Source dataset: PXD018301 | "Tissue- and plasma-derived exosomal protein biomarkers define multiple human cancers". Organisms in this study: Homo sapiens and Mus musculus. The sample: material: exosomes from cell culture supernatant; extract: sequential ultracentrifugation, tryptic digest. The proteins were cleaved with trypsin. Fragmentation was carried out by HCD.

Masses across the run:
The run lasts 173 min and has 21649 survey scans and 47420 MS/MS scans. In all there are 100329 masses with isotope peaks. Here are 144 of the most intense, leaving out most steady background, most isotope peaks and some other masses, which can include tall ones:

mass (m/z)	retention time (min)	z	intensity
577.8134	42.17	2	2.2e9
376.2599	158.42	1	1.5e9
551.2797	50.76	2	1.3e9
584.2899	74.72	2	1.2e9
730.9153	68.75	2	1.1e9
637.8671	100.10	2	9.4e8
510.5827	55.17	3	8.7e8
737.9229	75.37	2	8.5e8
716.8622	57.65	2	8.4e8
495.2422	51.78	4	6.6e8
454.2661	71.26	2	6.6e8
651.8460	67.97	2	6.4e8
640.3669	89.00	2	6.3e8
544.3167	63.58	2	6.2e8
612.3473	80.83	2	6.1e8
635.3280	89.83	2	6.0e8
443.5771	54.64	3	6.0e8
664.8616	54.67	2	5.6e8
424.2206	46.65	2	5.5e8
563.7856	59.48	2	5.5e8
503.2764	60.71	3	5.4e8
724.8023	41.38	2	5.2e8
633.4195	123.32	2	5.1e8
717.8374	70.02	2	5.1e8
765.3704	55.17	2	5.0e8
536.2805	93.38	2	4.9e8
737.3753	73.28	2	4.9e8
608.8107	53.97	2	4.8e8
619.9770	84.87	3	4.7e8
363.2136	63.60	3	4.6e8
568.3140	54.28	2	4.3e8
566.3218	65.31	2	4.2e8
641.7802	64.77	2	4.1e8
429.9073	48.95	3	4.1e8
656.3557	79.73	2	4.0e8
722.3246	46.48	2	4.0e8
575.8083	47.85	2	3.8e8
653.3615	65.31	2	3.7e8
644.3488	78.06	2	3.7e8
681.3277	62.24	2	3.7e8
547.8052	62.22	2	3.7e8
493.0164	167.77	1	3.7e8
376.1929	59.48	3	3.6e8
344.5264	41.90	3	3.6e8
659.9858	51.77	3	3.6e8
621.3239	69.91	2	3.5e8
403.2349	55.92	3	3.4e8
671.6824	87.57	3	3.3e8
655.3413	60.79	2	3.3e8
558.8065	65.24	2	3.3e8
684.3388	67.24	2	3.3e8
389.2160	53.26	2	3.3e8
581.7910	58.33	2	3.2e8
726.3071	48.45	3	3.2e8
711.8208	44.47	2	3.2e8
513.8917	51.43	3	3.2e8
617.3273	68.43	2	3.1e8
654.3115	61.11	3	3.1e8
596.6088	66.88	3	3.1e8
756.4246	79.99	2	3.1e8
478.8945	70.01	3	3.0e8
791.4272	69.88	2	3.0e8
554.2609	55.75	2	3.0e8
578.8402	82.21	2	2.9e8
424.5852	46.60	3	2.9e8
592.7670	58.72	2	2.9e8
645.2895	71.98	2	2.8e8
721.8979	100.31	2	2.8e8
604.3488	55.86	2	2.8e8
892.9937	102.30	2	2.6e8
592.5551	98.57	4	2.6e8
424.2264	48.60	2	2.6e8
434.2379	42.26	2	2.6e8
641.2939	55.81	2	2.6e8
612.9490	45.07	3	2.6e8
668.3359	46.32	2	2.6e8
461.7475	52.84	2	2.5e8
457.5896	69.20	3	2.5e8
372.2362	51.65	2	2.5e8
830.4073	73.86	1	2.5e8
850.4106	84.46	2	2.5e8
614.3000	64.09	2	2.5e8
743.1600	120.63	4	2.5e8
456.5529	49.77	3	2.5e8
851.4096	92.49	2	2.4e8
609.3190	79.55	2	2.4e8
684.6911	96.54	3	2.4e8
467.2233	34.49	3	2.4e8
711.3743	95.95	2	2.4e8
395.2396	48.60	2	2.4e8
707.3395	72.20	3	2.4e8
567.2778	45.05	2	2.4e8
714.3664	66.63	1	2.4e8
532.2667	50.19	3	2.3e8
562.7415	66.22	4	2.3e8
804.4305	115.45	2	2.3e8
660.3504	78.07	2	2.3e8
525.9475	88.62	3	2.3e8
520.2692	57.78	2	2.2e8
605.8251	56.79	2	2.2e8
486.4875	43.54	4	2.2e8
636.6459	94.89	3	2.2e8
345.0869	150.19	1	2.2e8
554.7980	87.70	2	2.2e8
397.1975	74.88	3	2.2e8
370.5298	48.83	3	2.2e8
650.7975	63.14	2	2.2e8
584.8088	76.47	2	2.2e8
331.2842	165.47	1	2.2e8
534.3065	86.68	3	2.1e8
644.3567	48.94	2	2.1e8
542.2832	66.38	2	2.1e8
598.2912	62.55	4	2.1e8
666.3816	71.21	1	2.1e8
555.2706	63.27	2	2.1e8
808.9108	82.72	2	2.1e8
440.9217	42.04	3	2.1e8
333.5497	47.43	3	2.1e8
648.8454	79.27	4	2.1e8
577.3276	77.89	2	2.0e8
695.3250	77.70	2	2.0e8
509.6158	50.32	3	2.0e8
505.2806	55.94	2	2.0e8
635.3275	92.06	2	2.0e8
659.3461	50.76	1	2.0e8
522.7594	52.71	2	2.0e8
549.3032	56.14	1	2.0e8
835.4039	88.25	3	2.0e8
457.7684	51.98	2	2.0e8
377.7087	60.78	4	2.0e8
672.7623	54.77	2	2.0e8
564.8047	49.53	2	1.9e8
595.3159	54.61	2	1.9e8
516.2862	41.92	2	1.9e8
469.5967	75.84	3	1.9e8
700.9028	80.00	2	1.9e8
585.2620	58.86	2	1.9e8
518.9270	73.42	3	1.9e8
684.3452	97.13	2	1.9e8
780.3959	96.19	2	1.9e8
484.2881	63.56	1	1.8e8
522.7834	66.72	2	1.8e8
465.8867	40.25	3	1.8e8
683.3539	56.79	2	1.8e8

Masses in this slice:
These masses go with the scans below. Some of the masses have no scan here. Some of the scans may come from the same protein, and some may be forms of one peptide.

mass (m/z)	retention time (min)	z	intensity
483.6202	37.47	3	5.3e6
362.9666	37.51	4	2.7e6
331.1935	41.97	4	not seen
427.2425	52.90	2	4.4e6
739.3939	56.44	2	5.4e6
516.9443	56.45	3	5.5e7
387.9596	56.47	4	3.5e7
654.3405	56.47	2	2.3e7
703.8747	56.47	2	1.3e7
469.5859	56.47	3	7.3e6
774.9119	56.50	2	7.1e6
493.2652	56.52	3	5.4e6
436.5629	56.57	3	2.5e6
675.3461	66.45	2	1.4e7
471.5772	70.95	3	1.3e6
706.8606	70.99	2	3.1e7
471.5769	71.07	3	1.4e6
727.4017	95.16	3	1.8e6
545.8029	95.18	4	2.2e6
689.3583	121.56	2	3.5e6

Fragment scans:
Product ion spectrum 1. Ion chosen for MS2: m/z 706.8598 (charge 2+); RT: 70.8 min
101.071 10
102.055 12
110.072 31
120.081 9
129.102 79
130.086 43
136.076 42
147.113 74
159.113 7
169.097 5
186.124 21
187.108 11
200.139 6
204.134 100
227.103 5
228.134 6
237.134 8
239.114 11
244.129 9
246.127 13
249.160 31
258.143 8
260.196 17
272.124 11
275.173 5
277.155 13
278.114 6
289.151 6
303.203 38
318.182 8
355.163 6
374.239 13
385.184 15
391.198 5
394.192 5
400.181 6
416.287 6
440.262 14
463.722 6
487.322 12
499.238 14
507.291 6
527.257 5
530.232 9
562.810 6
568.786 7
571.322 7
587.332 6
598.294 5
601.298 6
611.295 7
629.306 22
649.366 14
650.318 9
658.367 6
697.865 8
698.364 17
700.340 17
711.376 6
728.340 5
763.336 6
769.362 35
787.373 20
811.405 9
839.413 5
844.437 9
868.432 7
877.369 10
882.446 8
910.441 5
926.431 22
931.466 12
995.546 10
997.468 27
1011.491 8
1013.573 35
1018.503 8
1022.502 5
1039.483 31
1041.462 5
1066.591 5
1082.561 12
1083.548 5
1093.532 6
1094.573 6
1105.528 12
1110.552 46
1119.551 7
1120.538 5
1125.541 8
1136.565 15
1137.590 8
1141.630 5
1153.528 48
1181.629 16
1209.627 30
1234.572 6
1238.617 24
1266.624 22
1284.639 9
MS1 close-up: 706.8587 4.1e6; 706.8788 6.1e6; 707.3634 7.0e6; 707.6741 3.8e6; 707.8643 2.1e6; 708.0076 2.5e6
Candidates:
- LYNYREAENLK 99%
Source protein: Complement C3 (C3, Q2UVX4, Bos taurus), a common contaminant
Peak assignments: imm E = 102.06 | y1-H2O = 129.10 | y1-NH3 = 130.09 | imm Y = 136.08 | y1 = 147.11 | a2 = 249.16 | y2 = 260.20 | b2 = 277.16 | y3 = 374.24 | b3 = 391.20 | y9++ = 568.79 | y10++ = 650.32 | p-H2O++ = 697.87 | a6 = 811.41 | b6 = 839.41 | a7 = 882.45 | b7 = 910.44 | a8 = 1011.49 | b8 = 1039.48 | y9-NH3 = 1119.55 | y9 = 1136.57 | b9 = 1153.53 | a10 = 1238.62 | b10 = 1266.62

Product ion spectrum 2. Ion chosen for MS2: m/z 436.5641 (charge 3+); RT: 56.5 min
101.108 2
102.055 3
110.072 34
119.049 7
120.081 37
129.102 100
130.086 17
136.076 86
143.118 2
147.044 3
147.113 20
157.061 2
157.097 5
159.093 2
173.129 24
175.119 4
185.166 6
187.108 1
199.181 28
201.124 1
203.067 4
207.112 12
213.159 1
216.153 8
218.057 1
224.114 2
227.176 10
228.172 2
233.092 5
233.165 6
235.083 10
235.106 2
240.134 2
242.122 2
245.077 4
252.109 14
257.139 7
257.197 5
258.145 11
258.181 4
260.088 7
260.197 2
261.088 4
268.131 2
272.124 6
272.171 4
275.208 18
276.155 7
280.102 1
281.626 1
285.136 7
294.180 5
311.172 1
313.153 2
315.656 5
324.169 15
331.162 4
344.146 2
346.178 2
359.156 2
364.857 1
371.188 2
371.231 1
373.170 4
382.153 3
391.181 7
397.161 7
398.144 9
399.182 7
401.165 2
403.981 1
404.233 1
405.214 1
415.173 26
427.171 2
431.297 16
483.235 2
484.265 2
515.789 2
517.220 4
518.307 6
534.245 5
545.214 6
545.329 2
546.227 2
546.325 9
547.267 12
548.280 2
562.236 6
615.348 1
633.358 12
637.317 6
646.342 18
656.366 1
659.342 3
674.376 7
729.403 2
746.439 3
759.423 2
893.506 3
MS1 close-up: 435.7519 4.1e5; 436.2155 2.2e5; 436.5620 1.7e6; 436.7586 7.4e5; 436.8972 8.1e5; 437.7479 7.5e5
Candidates:
- YNHFISDGVKK 99%
Source protein: Complement C3 (C3, Q2UVX4, Bos taurus), a common contaminant
Peak assignments: imm K = 101.11 | imm H = 110.07 | imm F = 120.08 | y1-H2O = 129.10 | y1-NH3 = 130.09 | imm Y = 136.08 | y1 = 147.11 | GV internal = 157.10 | IS-CO internal = 173.13 | IS internal = 201.12 | SD internal = 203.07 | y4++ = 216.15 | NH-CO internal = 224.11 | VK internal = 228.17 | NH internal = 252.11 | HF-CO internal = 257.14 | y2-H2O = 257.20 | y2-NH3 = 258.18 | SDG internal = 260.09 | b2-NH3 = 261.09 | DGV internal = 272.12 | y2 = 275.21 | b4++ = 281.63 | HF internal = 285.14 | SDGV internal = 359.16 | b6-NH3++ = 373.17 | b3-H2O = 397.16 | b3-NH3 = 398.14 | b3 = 415.17 | y4 = 431.30 | y9++ = 515.79 | a4 = 534.25 | b4-NH3 = 545.21 | y5 = 546.33 | b4 = 562.24 | y6-H2O = 615.35 | y6 = 633.36 | y7 = 746.44 | y8 = 893.51

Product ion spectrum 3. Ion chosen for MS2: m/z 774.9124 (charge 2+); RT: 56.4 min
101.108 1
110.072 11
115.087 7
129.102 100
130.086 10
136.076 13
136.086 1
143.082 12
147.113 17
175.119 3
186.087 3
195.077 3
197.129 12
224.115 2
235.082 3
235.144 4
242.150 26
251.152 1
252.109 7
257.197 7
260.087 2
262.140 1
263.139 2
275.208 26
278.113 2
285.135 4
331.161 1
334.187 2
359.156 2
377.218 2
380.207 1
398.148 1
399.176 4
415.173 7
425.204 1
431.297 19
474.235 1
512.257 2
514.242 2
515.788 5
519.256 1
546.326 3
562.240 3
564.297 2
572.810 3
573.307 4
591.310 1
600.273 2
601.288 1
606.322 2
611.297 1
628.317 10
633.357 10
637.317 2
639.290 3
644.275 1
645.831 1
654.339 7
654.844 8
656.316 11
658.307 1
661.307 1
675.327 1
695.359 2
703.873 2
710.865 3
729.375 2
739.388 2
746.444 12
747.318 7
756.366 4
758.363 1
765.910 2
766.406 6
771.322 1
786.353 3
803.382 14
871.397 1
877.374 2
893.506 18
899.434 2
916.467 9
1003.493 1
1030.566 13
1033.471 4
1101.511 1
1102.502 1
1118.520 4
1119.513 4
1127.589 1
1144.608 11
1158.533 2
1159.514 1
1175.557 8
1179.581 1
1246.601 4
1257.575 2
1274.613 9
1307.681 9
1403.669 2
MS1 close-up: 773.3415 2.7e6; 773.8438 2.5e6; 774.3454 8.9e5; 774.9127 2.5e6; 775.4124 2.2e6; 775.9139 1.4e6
Against scan 2, this peptide measures about 241.14 Da heavier. Shared peaks include that scan's y1, y2, y4, y5, y6, y7, y8 and y9++. Shifted by that mass: that scan's b3 to 656.32 (b6 here), b4 to 803.38 (b7 here).
Candidates:
- AAVYNHFISDGVKK 99%
Source protein: Complement C3 (C3, Q2UVX4, Bos taurus), a common contaminant
Peak assignments: imm K = 101.11 | imm H = 110.07 | a2 = 115.09 | y1-H2O = 129.10 | y1-NH3 = 130.09 | imm Y = 136.08 | b2 = 143.08 | y1 = 147.11 | NH-CO internal = 224.12 | VY-CO internal = 235.14 | b3 = 242.15 | NH internal = 252.11 | y2-H2O = 257.20 | SDG internal = 260.09 | VY internal = 263.14 | y2 = 275.21 | YN internal = 278.11 | HF internal = 285.14 | SDGV internal = 359.16 | NHF internal = 399.18 | YNH internal = 415.17 | y4 = 431.30 | VYNH internal = 514.24 | y9++ = 515.79 | b5 = 519.26 | y5 = 546.33 | YNHF internal = 562.24 | y10-NH3++ = 564.30 | y10++ = 572.81 | y10++ 13C = 573.31 | a6 = 628.32 | y6 = 633.36 | b6-NH3 = 639.29 | y11-NH3++ = 645.83 | y11++ = 654.34 | y11++ 13C = 654.84 | b6 = 656.32 | y12-NH3++ = 695.36 | y12++ = 703.87 | y13++ = 739.39 | y7 = 746.44 | p-H2O++ = 765.91 | p-NH3++ = 766.41 | b7-NH3 = 786.35 | b7 = 803.38 | y8 = 893.51 | b8-NH3 = 899.43 | b8 = 916.47 | b9 = 1003.49 | y9 = 1030.57 | b10-NH3 = 1101.51 | b10 = 1118.52 | y10-NH3 = 1127.59 | y10 = 1144.61 | b11-NH3 = 1158.53 | b11 = 1175.56 | b12 = 1274.61 | y11 = 1307.68

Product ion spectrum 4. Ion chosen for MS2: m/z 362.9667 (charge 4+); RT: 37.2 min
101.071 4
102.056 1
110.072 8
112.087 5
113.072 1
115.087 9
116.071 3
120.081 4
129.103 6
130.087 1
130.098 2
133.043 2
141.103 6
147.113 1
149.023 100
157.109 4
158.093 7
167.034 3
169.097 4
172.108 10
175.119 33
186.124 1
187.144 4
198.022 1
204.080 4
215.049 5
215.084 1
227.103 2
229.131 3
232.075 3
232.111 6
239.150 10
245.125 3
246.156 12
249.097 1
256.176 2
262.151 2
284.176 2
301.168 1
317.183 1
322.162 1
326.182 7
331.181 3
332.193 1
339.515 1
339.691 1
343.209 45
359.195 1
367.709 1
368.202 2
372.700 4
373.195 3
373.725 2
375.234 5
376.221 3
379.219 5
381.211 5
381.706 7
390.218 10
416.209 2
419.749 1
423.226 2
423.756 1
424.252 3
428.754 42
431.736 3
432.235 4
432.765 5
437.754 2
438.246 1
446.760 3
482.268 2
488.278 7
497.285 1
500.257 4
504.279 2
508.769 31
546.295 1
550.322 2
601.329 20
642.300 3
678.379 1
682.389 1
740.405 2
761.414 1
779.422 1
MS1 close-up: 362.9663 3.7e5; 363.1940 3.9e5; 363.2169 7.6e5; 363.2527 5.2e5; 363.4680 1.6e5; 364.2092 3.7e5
Candidates:
- KRHQQTITIPAR 99%
Source protein: Complement C3 (C3, Q2UVX4, Bos taurus), a common contaminant
Peak assignments: imm Q = 101.07 | imm H = 110.07 | imm R-NH3 = 112.09 | y1-H2O = 157.11 | y1-NH3 = 158.09 | y3++ = 172.11 | y1 = 175.12 | y2-NH3 = 229.13 | y2 = 246.16 | y3-NH3 = 326.18 | b5-NH3++ = 331.18 | b5++ = 339.69 | y3 = 343.21 | b6-H2O++ = 381.21 | b6-NH3++ = 381.71 | b6++ = 390.22 | b7-H2O++ = 437.75 | b7-NH3++ = 438.25 | b7++ = 446.76 | b8-H2O++ = 488.28 | b8++ = 497.29 | b4 = 550.32 | b5 = 678.38 | b6-H2O = 761.41 | b6 = 779.42

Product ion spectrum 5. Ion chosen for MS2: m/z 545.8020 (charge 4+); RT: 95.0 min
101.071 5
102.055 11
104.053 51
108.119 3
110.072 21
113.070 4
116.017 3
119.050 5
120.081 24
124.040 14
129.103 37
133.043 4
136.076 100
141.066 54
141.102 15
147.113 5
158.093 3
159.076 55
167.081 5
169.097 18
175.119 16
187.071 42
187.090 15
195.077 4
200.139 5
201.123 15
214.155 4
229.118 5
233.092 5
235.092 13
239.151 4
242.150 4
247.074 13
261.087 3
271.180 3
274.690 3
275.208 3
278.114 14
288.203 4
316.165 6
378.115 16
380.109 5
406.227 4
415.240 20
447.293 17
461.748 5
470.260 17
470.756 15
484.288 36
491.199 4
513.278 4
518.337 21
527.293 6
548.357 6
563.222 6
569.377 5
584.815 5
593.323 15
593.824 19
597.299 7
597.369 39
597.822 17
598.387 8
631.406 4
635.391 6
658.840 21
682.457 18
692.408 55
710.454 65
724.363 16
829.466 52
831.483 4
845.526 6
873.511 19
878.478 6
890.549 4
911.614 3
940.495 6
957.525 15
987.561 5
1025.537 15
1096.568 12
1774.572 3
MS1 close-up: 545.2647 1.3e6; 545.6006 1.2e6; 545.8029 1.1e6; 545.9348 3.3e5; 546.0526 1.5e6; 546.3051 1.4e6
Candidates:
- VRVELLYNPAFC(cam)SLATAKK 99%
Source protein: Complement C3 (C3, Q2UVX4, Bos taurus), a common contaminant
Peak assignments: imm E = 102.06 | b2-NH3++ = 120.08 | y1-H2O = 129.10 | imm C(cam) = 133.04 | imm Y = 136.08 | y1 = 147.11 | b2-NH3 = 239.15 | y2 = 275.21 | PAF internal = 316.17 | y4 = 447.29 | b4 = 484.29 | y9++ = 513.28 | y5 = 518.34 | a5 = 569.38 | b5 = 597.37 | y6 = 631.41 | a6 = 682.46 | b6 = 710.45 | a7 = 845.53 | b7 = 873.51 | y8 = 878.48 | b8 = 987.56 | y9 = 1025.54 | y10 = 1096.57

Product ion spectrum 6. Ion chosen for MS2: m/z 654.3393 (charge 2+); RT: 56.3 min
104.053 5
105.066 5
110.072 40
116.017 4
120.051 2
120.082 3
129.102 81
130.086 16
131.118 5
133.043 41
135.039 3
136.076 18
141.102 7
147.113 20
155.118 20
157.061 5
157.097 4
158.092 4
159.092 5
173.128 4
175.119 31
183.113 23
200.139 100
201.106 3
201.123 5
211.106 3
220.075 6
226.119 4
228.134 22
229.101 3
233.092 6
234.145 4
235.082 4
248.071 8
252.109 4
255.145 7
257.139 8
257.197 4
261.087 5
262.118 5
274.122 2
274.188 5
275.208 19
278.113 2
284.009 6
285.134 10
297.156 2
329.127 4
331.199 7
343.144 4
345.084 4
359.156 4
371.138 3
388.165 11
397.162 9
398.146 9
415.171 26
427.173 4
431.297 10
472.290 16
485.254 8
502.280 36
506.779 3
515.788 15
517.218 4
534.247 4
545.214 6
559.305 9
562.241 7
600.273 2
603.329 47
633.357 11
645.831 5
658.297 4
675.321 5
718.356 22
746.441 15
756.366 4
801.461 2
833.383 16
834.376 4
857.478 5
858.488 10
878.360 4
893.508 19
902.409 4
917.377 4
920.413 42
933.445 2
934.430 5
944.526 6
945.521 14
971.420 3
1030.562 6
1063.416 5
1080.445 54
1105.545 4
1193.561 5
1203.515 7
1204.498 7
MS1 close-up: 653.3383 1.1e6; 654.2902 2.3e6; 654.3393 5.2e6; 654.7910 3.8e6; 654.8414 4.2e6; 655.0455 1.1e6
Same neutral mass as scan 2, at another charge and at about the same time. Recurring here: that scan's b4, y1, y2, y4, y6, y7, y8 and y9++.
Candidates:
- YNHFISDGVKK 99%
Source protein: Complement C3 (C3, Q2UVX4, Bos taurus), a common contaminant
Peak assignments: imm H = 110.07 | imm F = 120.08 | y1-H2O = 129.10 | y1-NH3 = 130.09 | imm Y = 136.08 | y1 = 147.11 | y2-H2O = 257.20 | b2-NH3 = 261.09 | y2 = 275.21 | b2 = 278.11 | SDGV internal = 359.16 | b3-H2O = 397.16 | b3-NH3 = 398.15 | b3 = 415.17 | y4 = 431.30 | HFIS internal = 485.25 | y9-H2O++ = 506.78 | y9++ = 515.79 | a4 = 534.25 | b4-NH3 = 545.21 | b4 = 562.24 | y6 = 633.36 | p-NH3++ = 645.83 | b5-NH3 = 658.30 | b5 = 675.32 | y7 = 746.44 | y8 = 893.51 | b8-NH3 = 917.38 | y9 = 1030.56

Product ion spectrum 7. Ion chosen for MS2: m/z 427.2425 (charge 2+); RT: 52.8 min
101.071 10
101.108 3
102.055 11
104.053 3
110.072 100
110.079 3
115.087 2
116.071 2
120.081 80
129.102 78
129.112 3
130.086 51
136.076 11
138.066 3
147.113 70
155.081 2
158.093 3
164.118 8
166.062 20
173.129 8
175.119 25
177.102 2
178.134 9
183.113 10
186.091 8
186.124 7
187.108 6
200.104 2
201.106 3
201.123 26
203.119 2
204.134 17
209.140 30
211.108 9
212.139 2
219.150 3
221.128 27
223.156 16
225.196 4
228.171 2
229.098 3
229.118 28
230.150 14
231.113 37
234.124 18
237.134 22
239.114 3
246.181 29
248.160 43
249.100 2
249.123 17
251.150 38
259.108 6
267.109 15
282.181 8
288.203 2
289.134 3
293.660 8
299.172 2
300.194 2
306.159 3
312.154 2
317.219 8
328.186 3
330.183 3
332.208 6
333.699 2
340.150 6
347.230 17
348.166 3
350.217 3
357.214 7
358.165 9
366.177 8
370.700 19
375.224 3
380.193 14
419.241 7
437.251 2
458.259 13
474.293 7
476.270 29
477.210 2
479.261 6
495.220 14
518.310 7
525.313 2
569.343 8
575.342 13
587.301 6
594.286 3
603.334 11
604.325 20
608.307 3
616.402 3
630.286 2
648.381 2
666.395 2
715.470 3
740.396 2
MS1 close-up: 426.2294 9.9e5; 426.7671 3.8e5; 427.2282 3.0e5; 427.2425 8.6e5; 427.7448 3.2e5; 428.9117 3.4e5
Candidates:
- LHEVEVK 99%
Source protein: Complement C3 (C3, Q2UVX4, Bos taurus), a common contaminant
Peak assignments: imm K = 101.11 | imm E = 102.06 | imm H = 110.07 | y1-H2O = 129.10 | y1-NH3 = 130.09 | y1 = 147.11 | a2 = 223.16 | y2-H2O = 228.17 | y2 = 246.18 | b2 = 251.15 | y5-NH3++ = 293.66 | VEV internal = 328.19 | HEV-H2O internal = 348.17 | y3-H2O = 357.21 | HEV internal = 366.18 | y6++ = 370.70 | y3 = 375.22 | b3 = 380.19 | y4 = 474.29 | b4 = 479.26 | HEVE internal = 495.22 | y5 = 603.33 | b5 = 608.31 | y6 = 740.40

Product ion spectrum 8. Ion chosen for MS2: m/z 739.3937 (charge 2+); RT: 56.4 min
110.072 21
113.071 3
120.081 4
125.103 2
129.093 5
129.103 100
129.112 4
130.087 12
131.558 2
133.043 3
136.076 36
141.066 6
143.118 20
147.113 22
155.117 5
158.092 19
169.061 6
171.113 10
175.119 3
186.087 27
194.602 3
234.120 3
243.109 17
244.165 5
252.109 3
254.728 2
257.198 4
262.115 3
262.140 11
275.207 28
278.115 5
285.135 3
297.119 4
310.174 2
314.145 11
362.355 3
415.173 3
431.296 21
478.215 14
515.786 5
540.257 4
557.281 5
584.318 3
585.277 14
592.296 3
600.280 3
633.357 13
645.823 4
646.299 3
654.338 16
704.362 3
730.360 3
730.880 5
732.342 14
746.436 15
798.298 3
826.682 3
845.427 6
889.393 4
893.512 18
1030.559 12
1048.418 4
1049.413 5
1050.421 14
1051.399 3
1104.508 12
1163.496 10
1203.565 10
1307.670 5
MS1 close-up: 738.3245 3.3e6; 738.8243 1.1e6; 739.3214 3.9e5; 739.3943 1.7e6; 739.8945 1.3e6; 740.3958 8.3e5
Relative to scan 3, this peptide measures about 71.04 Da lighter. The peaks in common include scan 3's y4, y6, y7, y8, y9, y9++, y11 and y11++. Moved by the same mass: that scan's b3 to 171.11 (b2 here), b6 to 585.28 (b5 here), b7 to 732.34 (b6 here), b8 to 845.43 (b7 here), b11 to 1104.51 (b10 here).
Candidates:
- AVYNHFISDGVKK 99%
Source protein: Complement C3 (C3, Q2UVX4, Bos taurus), a common contaminant
Peak assignments: imm H = 110.07 | imm F = 120.08 | y1-H2O = 129.10 | y1-NH3 = 130.09 | imm Y = 136.08 | a2 = 143.12 | y1 = 147.11 | b2 = 171.11 | NH internal = 252.11 | y2-H2O = 257.20 | y2 = 275.21 | YN internal = 278.12 | HF internal = 285.14 | YNH internal = 415.17 | y4 = 431.30 | y9++ = 515.79 | a5 = 557.28 | b5 = 585.28 | y6 = 633.36 | y11-NH3++ = 645.82 | y11++ = 654.34 | p-NH3++ = 730.88 | b6 = 732.34 | y7 = 746.44 | b7 = 845.43 | y8 = 893.51 | y9 = 1030.56 | b10 = 1104.51 | b11 = 1203.57 | y11 = 1307.67

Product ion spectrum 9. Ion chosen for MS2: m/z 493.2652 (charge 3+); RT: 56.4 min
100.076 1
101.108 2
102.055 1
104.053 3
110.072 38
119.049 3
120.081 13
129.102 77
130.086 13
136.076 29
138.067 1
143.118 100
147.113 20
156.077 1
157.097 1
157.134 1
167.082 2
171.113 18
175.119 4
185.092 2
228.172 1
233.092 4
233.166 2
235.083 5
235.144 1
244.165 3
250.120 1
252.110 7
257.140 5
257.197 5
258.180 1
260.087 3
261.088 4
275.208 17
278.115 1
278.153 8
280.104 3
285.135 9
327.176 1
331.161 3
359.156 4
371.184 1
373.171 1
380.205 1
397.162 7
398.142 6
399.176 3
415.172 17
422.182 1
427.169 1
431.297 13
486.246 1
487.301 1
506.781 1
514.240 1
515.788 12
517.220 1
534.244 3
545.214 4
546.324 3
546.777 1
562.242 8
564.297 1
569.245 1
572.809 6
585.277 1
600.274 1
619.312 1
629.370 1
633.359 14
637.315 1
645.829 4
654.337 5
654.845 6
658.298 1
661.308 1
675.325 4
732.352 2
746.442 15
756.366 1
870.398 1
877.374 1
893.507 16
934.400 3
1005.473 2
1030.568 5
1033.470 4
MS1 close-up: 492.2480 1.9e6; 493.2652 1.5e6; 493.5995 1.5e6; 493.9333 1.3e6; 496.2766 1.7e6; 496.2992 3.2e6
The same neutral mass as scan 8, at another charge and at about the same time. Recurring here: that scan's y2, y4, y6, y7, y8, y9, y9++ and y11++.
Candidates:
- AVYNHFISDGVKK 99%
Source protein: Complement C3 (C3, Q2UVX4, Bos taurus), a common contaminant
Peak assignments: imm K = 101.11 | imm H = 110.07 | imm F = 120.08 | y1-H2O = 129.10 | y1-NH3 = 130.09 | imm Y = 136.08 | a2 = 143.12 | y1 = 147.11 | GV internal = 157.10 | b2 = 171.11 | VK internal = 228.17 | YN-CO internal = 250.12 | NH internal = 252.11 | HF-CO internal = 257.14 | y2-H2O = 257.20 | y2-NH3 = 258.18 | SDG internal = 260.09 | y2 = 275.21 | YN internal = 278.12 | HF internal = 285.14 | SDGV internal = 359.16 | ISDG internal = 373.17 | NHF internal = 399.18 | YNH internal = 415.17 | y4 = 431.30 | y9-H2O++ = 506.78 | VYNH internal = 514.24 | y9++ = 515.79 | y5 = 546.32 | YNHF internal = 562.24 | y10-NH3++ = 564.30 | y10++ = 572.81 | b5 = 585.28 | y6 = 633.36 | y11-NH3++ = 645.83 | y11++ = 654.34 | b6 = 732.35 | y7 = 746.44 | y8 = 893.51 | y9 = 1030.57

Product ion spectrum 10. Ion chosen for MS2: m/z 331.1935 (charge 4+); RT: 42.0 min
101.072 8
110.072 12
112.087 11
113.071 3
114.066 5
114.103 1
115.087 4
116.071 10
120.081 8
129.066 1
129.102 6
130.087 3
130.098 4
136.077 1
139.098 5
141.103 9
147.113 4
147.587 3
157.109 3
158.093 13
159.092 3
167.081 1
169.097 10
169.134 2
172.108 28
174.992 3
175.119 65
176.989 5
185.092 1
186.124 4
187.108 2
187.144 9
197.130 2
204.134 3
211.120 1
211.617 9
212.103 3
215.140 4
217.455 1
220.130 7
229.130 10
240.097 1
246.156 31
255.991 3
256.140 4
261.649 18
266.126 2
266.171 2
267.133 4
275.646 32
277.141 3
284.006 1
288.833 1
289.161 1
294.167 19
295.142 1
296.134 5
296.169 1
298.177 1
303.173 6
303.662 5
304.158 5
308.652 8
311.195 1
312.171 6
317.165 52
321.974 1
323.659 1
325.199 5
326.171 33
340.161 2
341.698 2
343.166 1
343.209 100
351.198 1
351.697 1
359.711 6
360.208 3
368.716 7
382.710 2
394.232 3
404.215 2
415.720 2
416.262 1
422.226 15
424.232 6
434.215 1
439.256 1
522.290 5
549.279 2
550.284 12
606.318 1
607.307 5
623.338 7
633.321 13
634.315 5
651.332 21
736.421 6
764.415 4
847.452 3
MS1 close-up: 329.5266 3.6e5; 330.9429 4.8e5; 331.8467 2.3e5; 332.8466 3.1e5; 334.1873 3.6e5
Candidates:
- RHQQTITIPAR selected as M+1 99%
Source protein: Complement C3 (C3, Q2UVX4, Bos taurus), a common contaminant
Peak assignments: imm Q = 101.07 | imm H = 110.07 | imm R-NH3 = 112.09 | PA-CO internal = 141.10 | b2++ = 147.59 | y1-H2O = 157.11 | y1-NH3 = 158.09 | PA internal = 169.10 | y3++ = 172.11 | y1 = 175.12 | TI-CO internal = 187.14 | TI-H2O internal = 197.13 | b3++ = 211.62 | TI internal = 215.14 | y2-NH3 = 229.13 | y2 = 246.16 | HQ internal = 266.13 | a2 = 266.17 | b4-NH3++ = 267.13 | b4++ = 275.65 | b2-NH3 = 277.14 | b7+++ = 289.16 | b2 = 294.17 | b5-H2O++ = 317.17 | y3-H2O = 325.20 | b5++ = 326.17 | y3 = 343.21 | b6++ = 382.71 | a3 = 394.23 | b3-H2O = 404.22 | b3 = 422.23 | b7-H2O++ = 424.23 | a4 = 522.29 | b4 = 550.28 | a5 = 623.34 | b5-H2O = 633.32 | b5 = 651.33 | a6 = 736.42 | b6 = 764.42 | b7-H2O = 847.45

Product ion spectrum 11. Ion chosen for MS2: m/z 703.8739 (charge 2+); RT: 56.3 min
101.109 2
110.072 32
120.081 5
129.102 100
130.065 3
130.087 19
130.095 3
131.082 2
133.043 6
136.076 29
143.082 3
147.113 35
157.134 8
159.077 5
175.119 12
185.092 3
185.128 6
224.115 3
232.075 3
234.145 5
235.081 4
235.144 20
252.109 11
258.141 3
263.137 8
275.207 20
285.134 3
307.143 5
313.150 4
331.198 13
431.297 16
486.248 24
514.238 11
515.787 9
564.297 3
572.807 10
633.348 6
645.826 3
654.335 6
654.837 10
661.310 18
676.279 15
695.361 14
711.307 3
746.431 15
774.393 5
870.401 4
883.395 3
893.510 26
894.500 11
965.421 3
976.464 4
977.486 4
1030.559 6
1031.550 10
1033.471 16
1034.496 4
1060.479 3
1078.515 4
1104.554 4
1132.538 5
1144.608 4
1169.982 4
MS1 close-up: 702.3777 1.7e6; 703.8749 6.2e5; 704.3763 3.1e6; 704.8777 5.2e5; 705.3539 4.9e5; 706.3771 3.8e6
Against scan 8, the neutral mass is about 71.04 Da lighter. The two peak together, so the shorter may have broken off the longer in the ion source. Recurring here: that scan's y2, y4, y6, y7, y8, y9, y9++ and y11++. Shifted by that mass: that scan's b5 to 514.24 (b4 here), b6 to 661.31 (b5 here), b7 to 774.39 (b6 here), b10 to 1033.47 (b9 here), b11 to 1132.54 (b10 here).
Candidates:
- VYNHFISDGVKK 99%
Source protein: Complement C3 (C3, Q2UVX4, Bos taurus), a common contaminant
Peak assignments: imm K = 101.11 | imm H = 110.07 | imm F = 120.08 | y1-H2O = 129.10 | y1-NH3 = 130.09 | imm Y = 136.08 | y1 = 147.11 | NH-CO internal = 224.12 | a2 = 235.14 | NH internal = 252.11 | b2 = 263.14 | y2 = 275.21 | HF internal = 285.13 | y4 = 431.30 | a4 = 486.25 | b4 = 514.24 | y9++ = 515.79 | y10-NH3++ = 564.30 | y10++ = 572.81 | y6 = 633.35 | y11-NH3++ = 645.83 | y11++ = 654.34 | b5 = 661.31 | p-NH3++ = 695.36 | y7 = 746.43 | b6 = 774.39 | y8 = 893.51 | b8 = 976.46 | y9 = 1030.56 | b9 = 1033.47 | b10 = 1132.54 | y10 = 1144.61

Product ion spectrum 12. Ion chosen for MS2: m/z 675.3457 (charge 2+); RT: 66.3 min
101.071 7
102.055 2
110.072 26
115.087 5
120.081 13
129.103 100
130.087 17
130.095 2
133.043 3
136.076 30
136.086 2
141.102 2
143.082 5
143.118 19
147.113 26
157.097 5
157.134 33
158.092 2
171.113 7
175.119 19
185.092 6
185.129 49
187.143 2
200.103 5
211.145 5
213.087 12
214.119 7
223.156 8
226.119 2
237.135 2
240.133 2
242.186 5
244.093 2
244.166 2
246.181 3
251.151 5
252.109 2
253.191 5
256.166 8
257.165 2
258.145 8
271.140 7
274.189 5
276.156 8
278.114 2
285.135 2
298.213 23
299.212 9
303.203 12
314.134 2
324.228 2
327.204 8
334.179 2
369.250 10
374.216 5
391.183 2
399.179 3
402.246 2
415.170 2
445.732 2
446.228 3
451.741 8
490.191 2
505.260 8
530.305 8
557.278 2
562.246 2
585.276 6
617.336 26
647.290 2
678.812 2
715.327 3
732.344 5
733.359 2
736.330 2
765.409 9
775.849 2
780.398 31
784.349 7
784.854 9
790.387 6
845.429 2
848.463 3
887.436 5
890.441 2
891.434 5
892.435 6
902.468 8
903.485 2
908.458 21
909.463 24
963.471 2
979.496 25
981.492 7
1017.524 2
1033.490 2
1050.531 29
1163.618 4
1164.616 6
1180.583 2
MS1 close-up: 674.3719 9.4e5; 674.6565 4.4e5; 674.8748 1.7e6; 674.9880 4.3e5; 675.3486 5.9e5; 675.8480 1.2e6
Against scan 8, this peptide measures about 128.10 Da lighter. Shared peaks include that scan's b2, b5, b6, b7 and y1. Moved by the same mass, divided by the ion's charge: that scan's y4 to 303.20 (y3 here), y6 to 505.26 (y5 here), y8 to 765.41 (y7 here), y9 to 902.47 (y8 here), y9++ to 451.74 (y8++ here).
Candidates:
- AVYNHFISDGVK 99%
Source protein: Complement C3 (C3, Q2UVX4, Bos taurus), a common contaminant
Peak assignments: imm H = 110.07 | imm F = 120.08 | y1-H2O = 129.10 | y1-NH3 = 130.09 | imm Y = 136.08 | a2 = 143.12 | y1 = 147.11 | b2 = 171.11 | y2 = 246.18 | y3 = 303.20 | b3 = 334.18 | NHF internal = 399.18 | YNH internal = 415.17 | y8++ = 451.74 | y5 = 505.26 | a5 = 557.28 | b5 = 585.28 | b6-NH3 = 715.33 | b6 = 732.34 | y7 = 765.41 | b7 = 845.43 | y8 = 902.47

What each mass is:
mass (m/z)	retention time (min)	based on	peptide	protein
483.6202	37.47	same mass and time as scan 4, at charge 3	KRHQQTITIPAR	C3 of Bos taurus, a contaminant
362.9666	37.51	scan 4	KRHQQTITIPAR	C3 of Bos taurus, a contaminant
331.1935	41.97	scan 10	RHQQTITIPAR selected as M+1	C3 of Bos taurus, a contaminant
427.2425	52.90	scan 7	LHEVEVK	C3 of Bos taurus, a contaminant
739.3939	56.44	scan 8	AVYNHFISDGVKK	C3 of Bos taurus, a contaminant
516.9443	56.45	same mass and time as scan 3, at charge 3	AAVYNHFISDGVKK	C3 of Bos taurus, a contaminant
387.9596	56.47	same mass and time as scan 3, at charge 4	AAVYNHFISDGVKK	C3 of Bos taurus, a contaminant
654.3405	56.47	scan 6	YNHFISDGVKK	C3 of Bos taurus, a contaminant
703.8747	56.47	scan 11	VYNHFISDGVKK	C3 of Bos taurus, a contaminant
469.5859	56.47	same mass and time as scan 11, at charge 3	VYNHFISDGVKK	C3 of Bos taurus, a contaminant
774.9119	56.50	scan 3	AAVYNHFISDGVKK	C3 of Bos taurus, a contaminant
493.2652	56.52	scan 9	AVYNHFISDGVKK	C3 of Bos taurus, a contaminant
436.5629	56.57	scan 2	YNHFISDGVKK	C3 of Bos taurus, a contaminant
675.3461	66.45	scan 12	AVYNHFISDGVK	C3 of Bos taurus, a contaminant
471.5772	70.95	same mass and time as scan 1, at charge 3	LYNYREAENLK	C3 of Bos taurus, a contaminant
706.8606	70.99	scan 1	LYNYREAENLK	C3 of Bos taurus, a contaminant
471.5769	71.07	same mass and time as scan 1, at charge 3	LYNYREAENLK	C3 of Bos taurus, a contaminant
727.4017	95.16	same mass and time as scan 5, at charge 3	VRVELLYNPAFC(cam)SLATAKK	C3 of Bos taurus, a contaminant
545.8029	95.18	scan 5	VRVELLYNPAFC(cam)SLATAKK	C3 of Bos taurus, a contaminant
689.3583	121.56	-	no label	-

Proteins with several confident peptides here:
- Scans 1, 2, 3, 4, 5, 6, 7, 8, 9, 10, 11 and 12: 10 peptides of Complement C3 (C3, Q2UVX4, Bos taurus), a common contaminant. These scans cover residues 850-890 and 906-926 of its 1661 residues.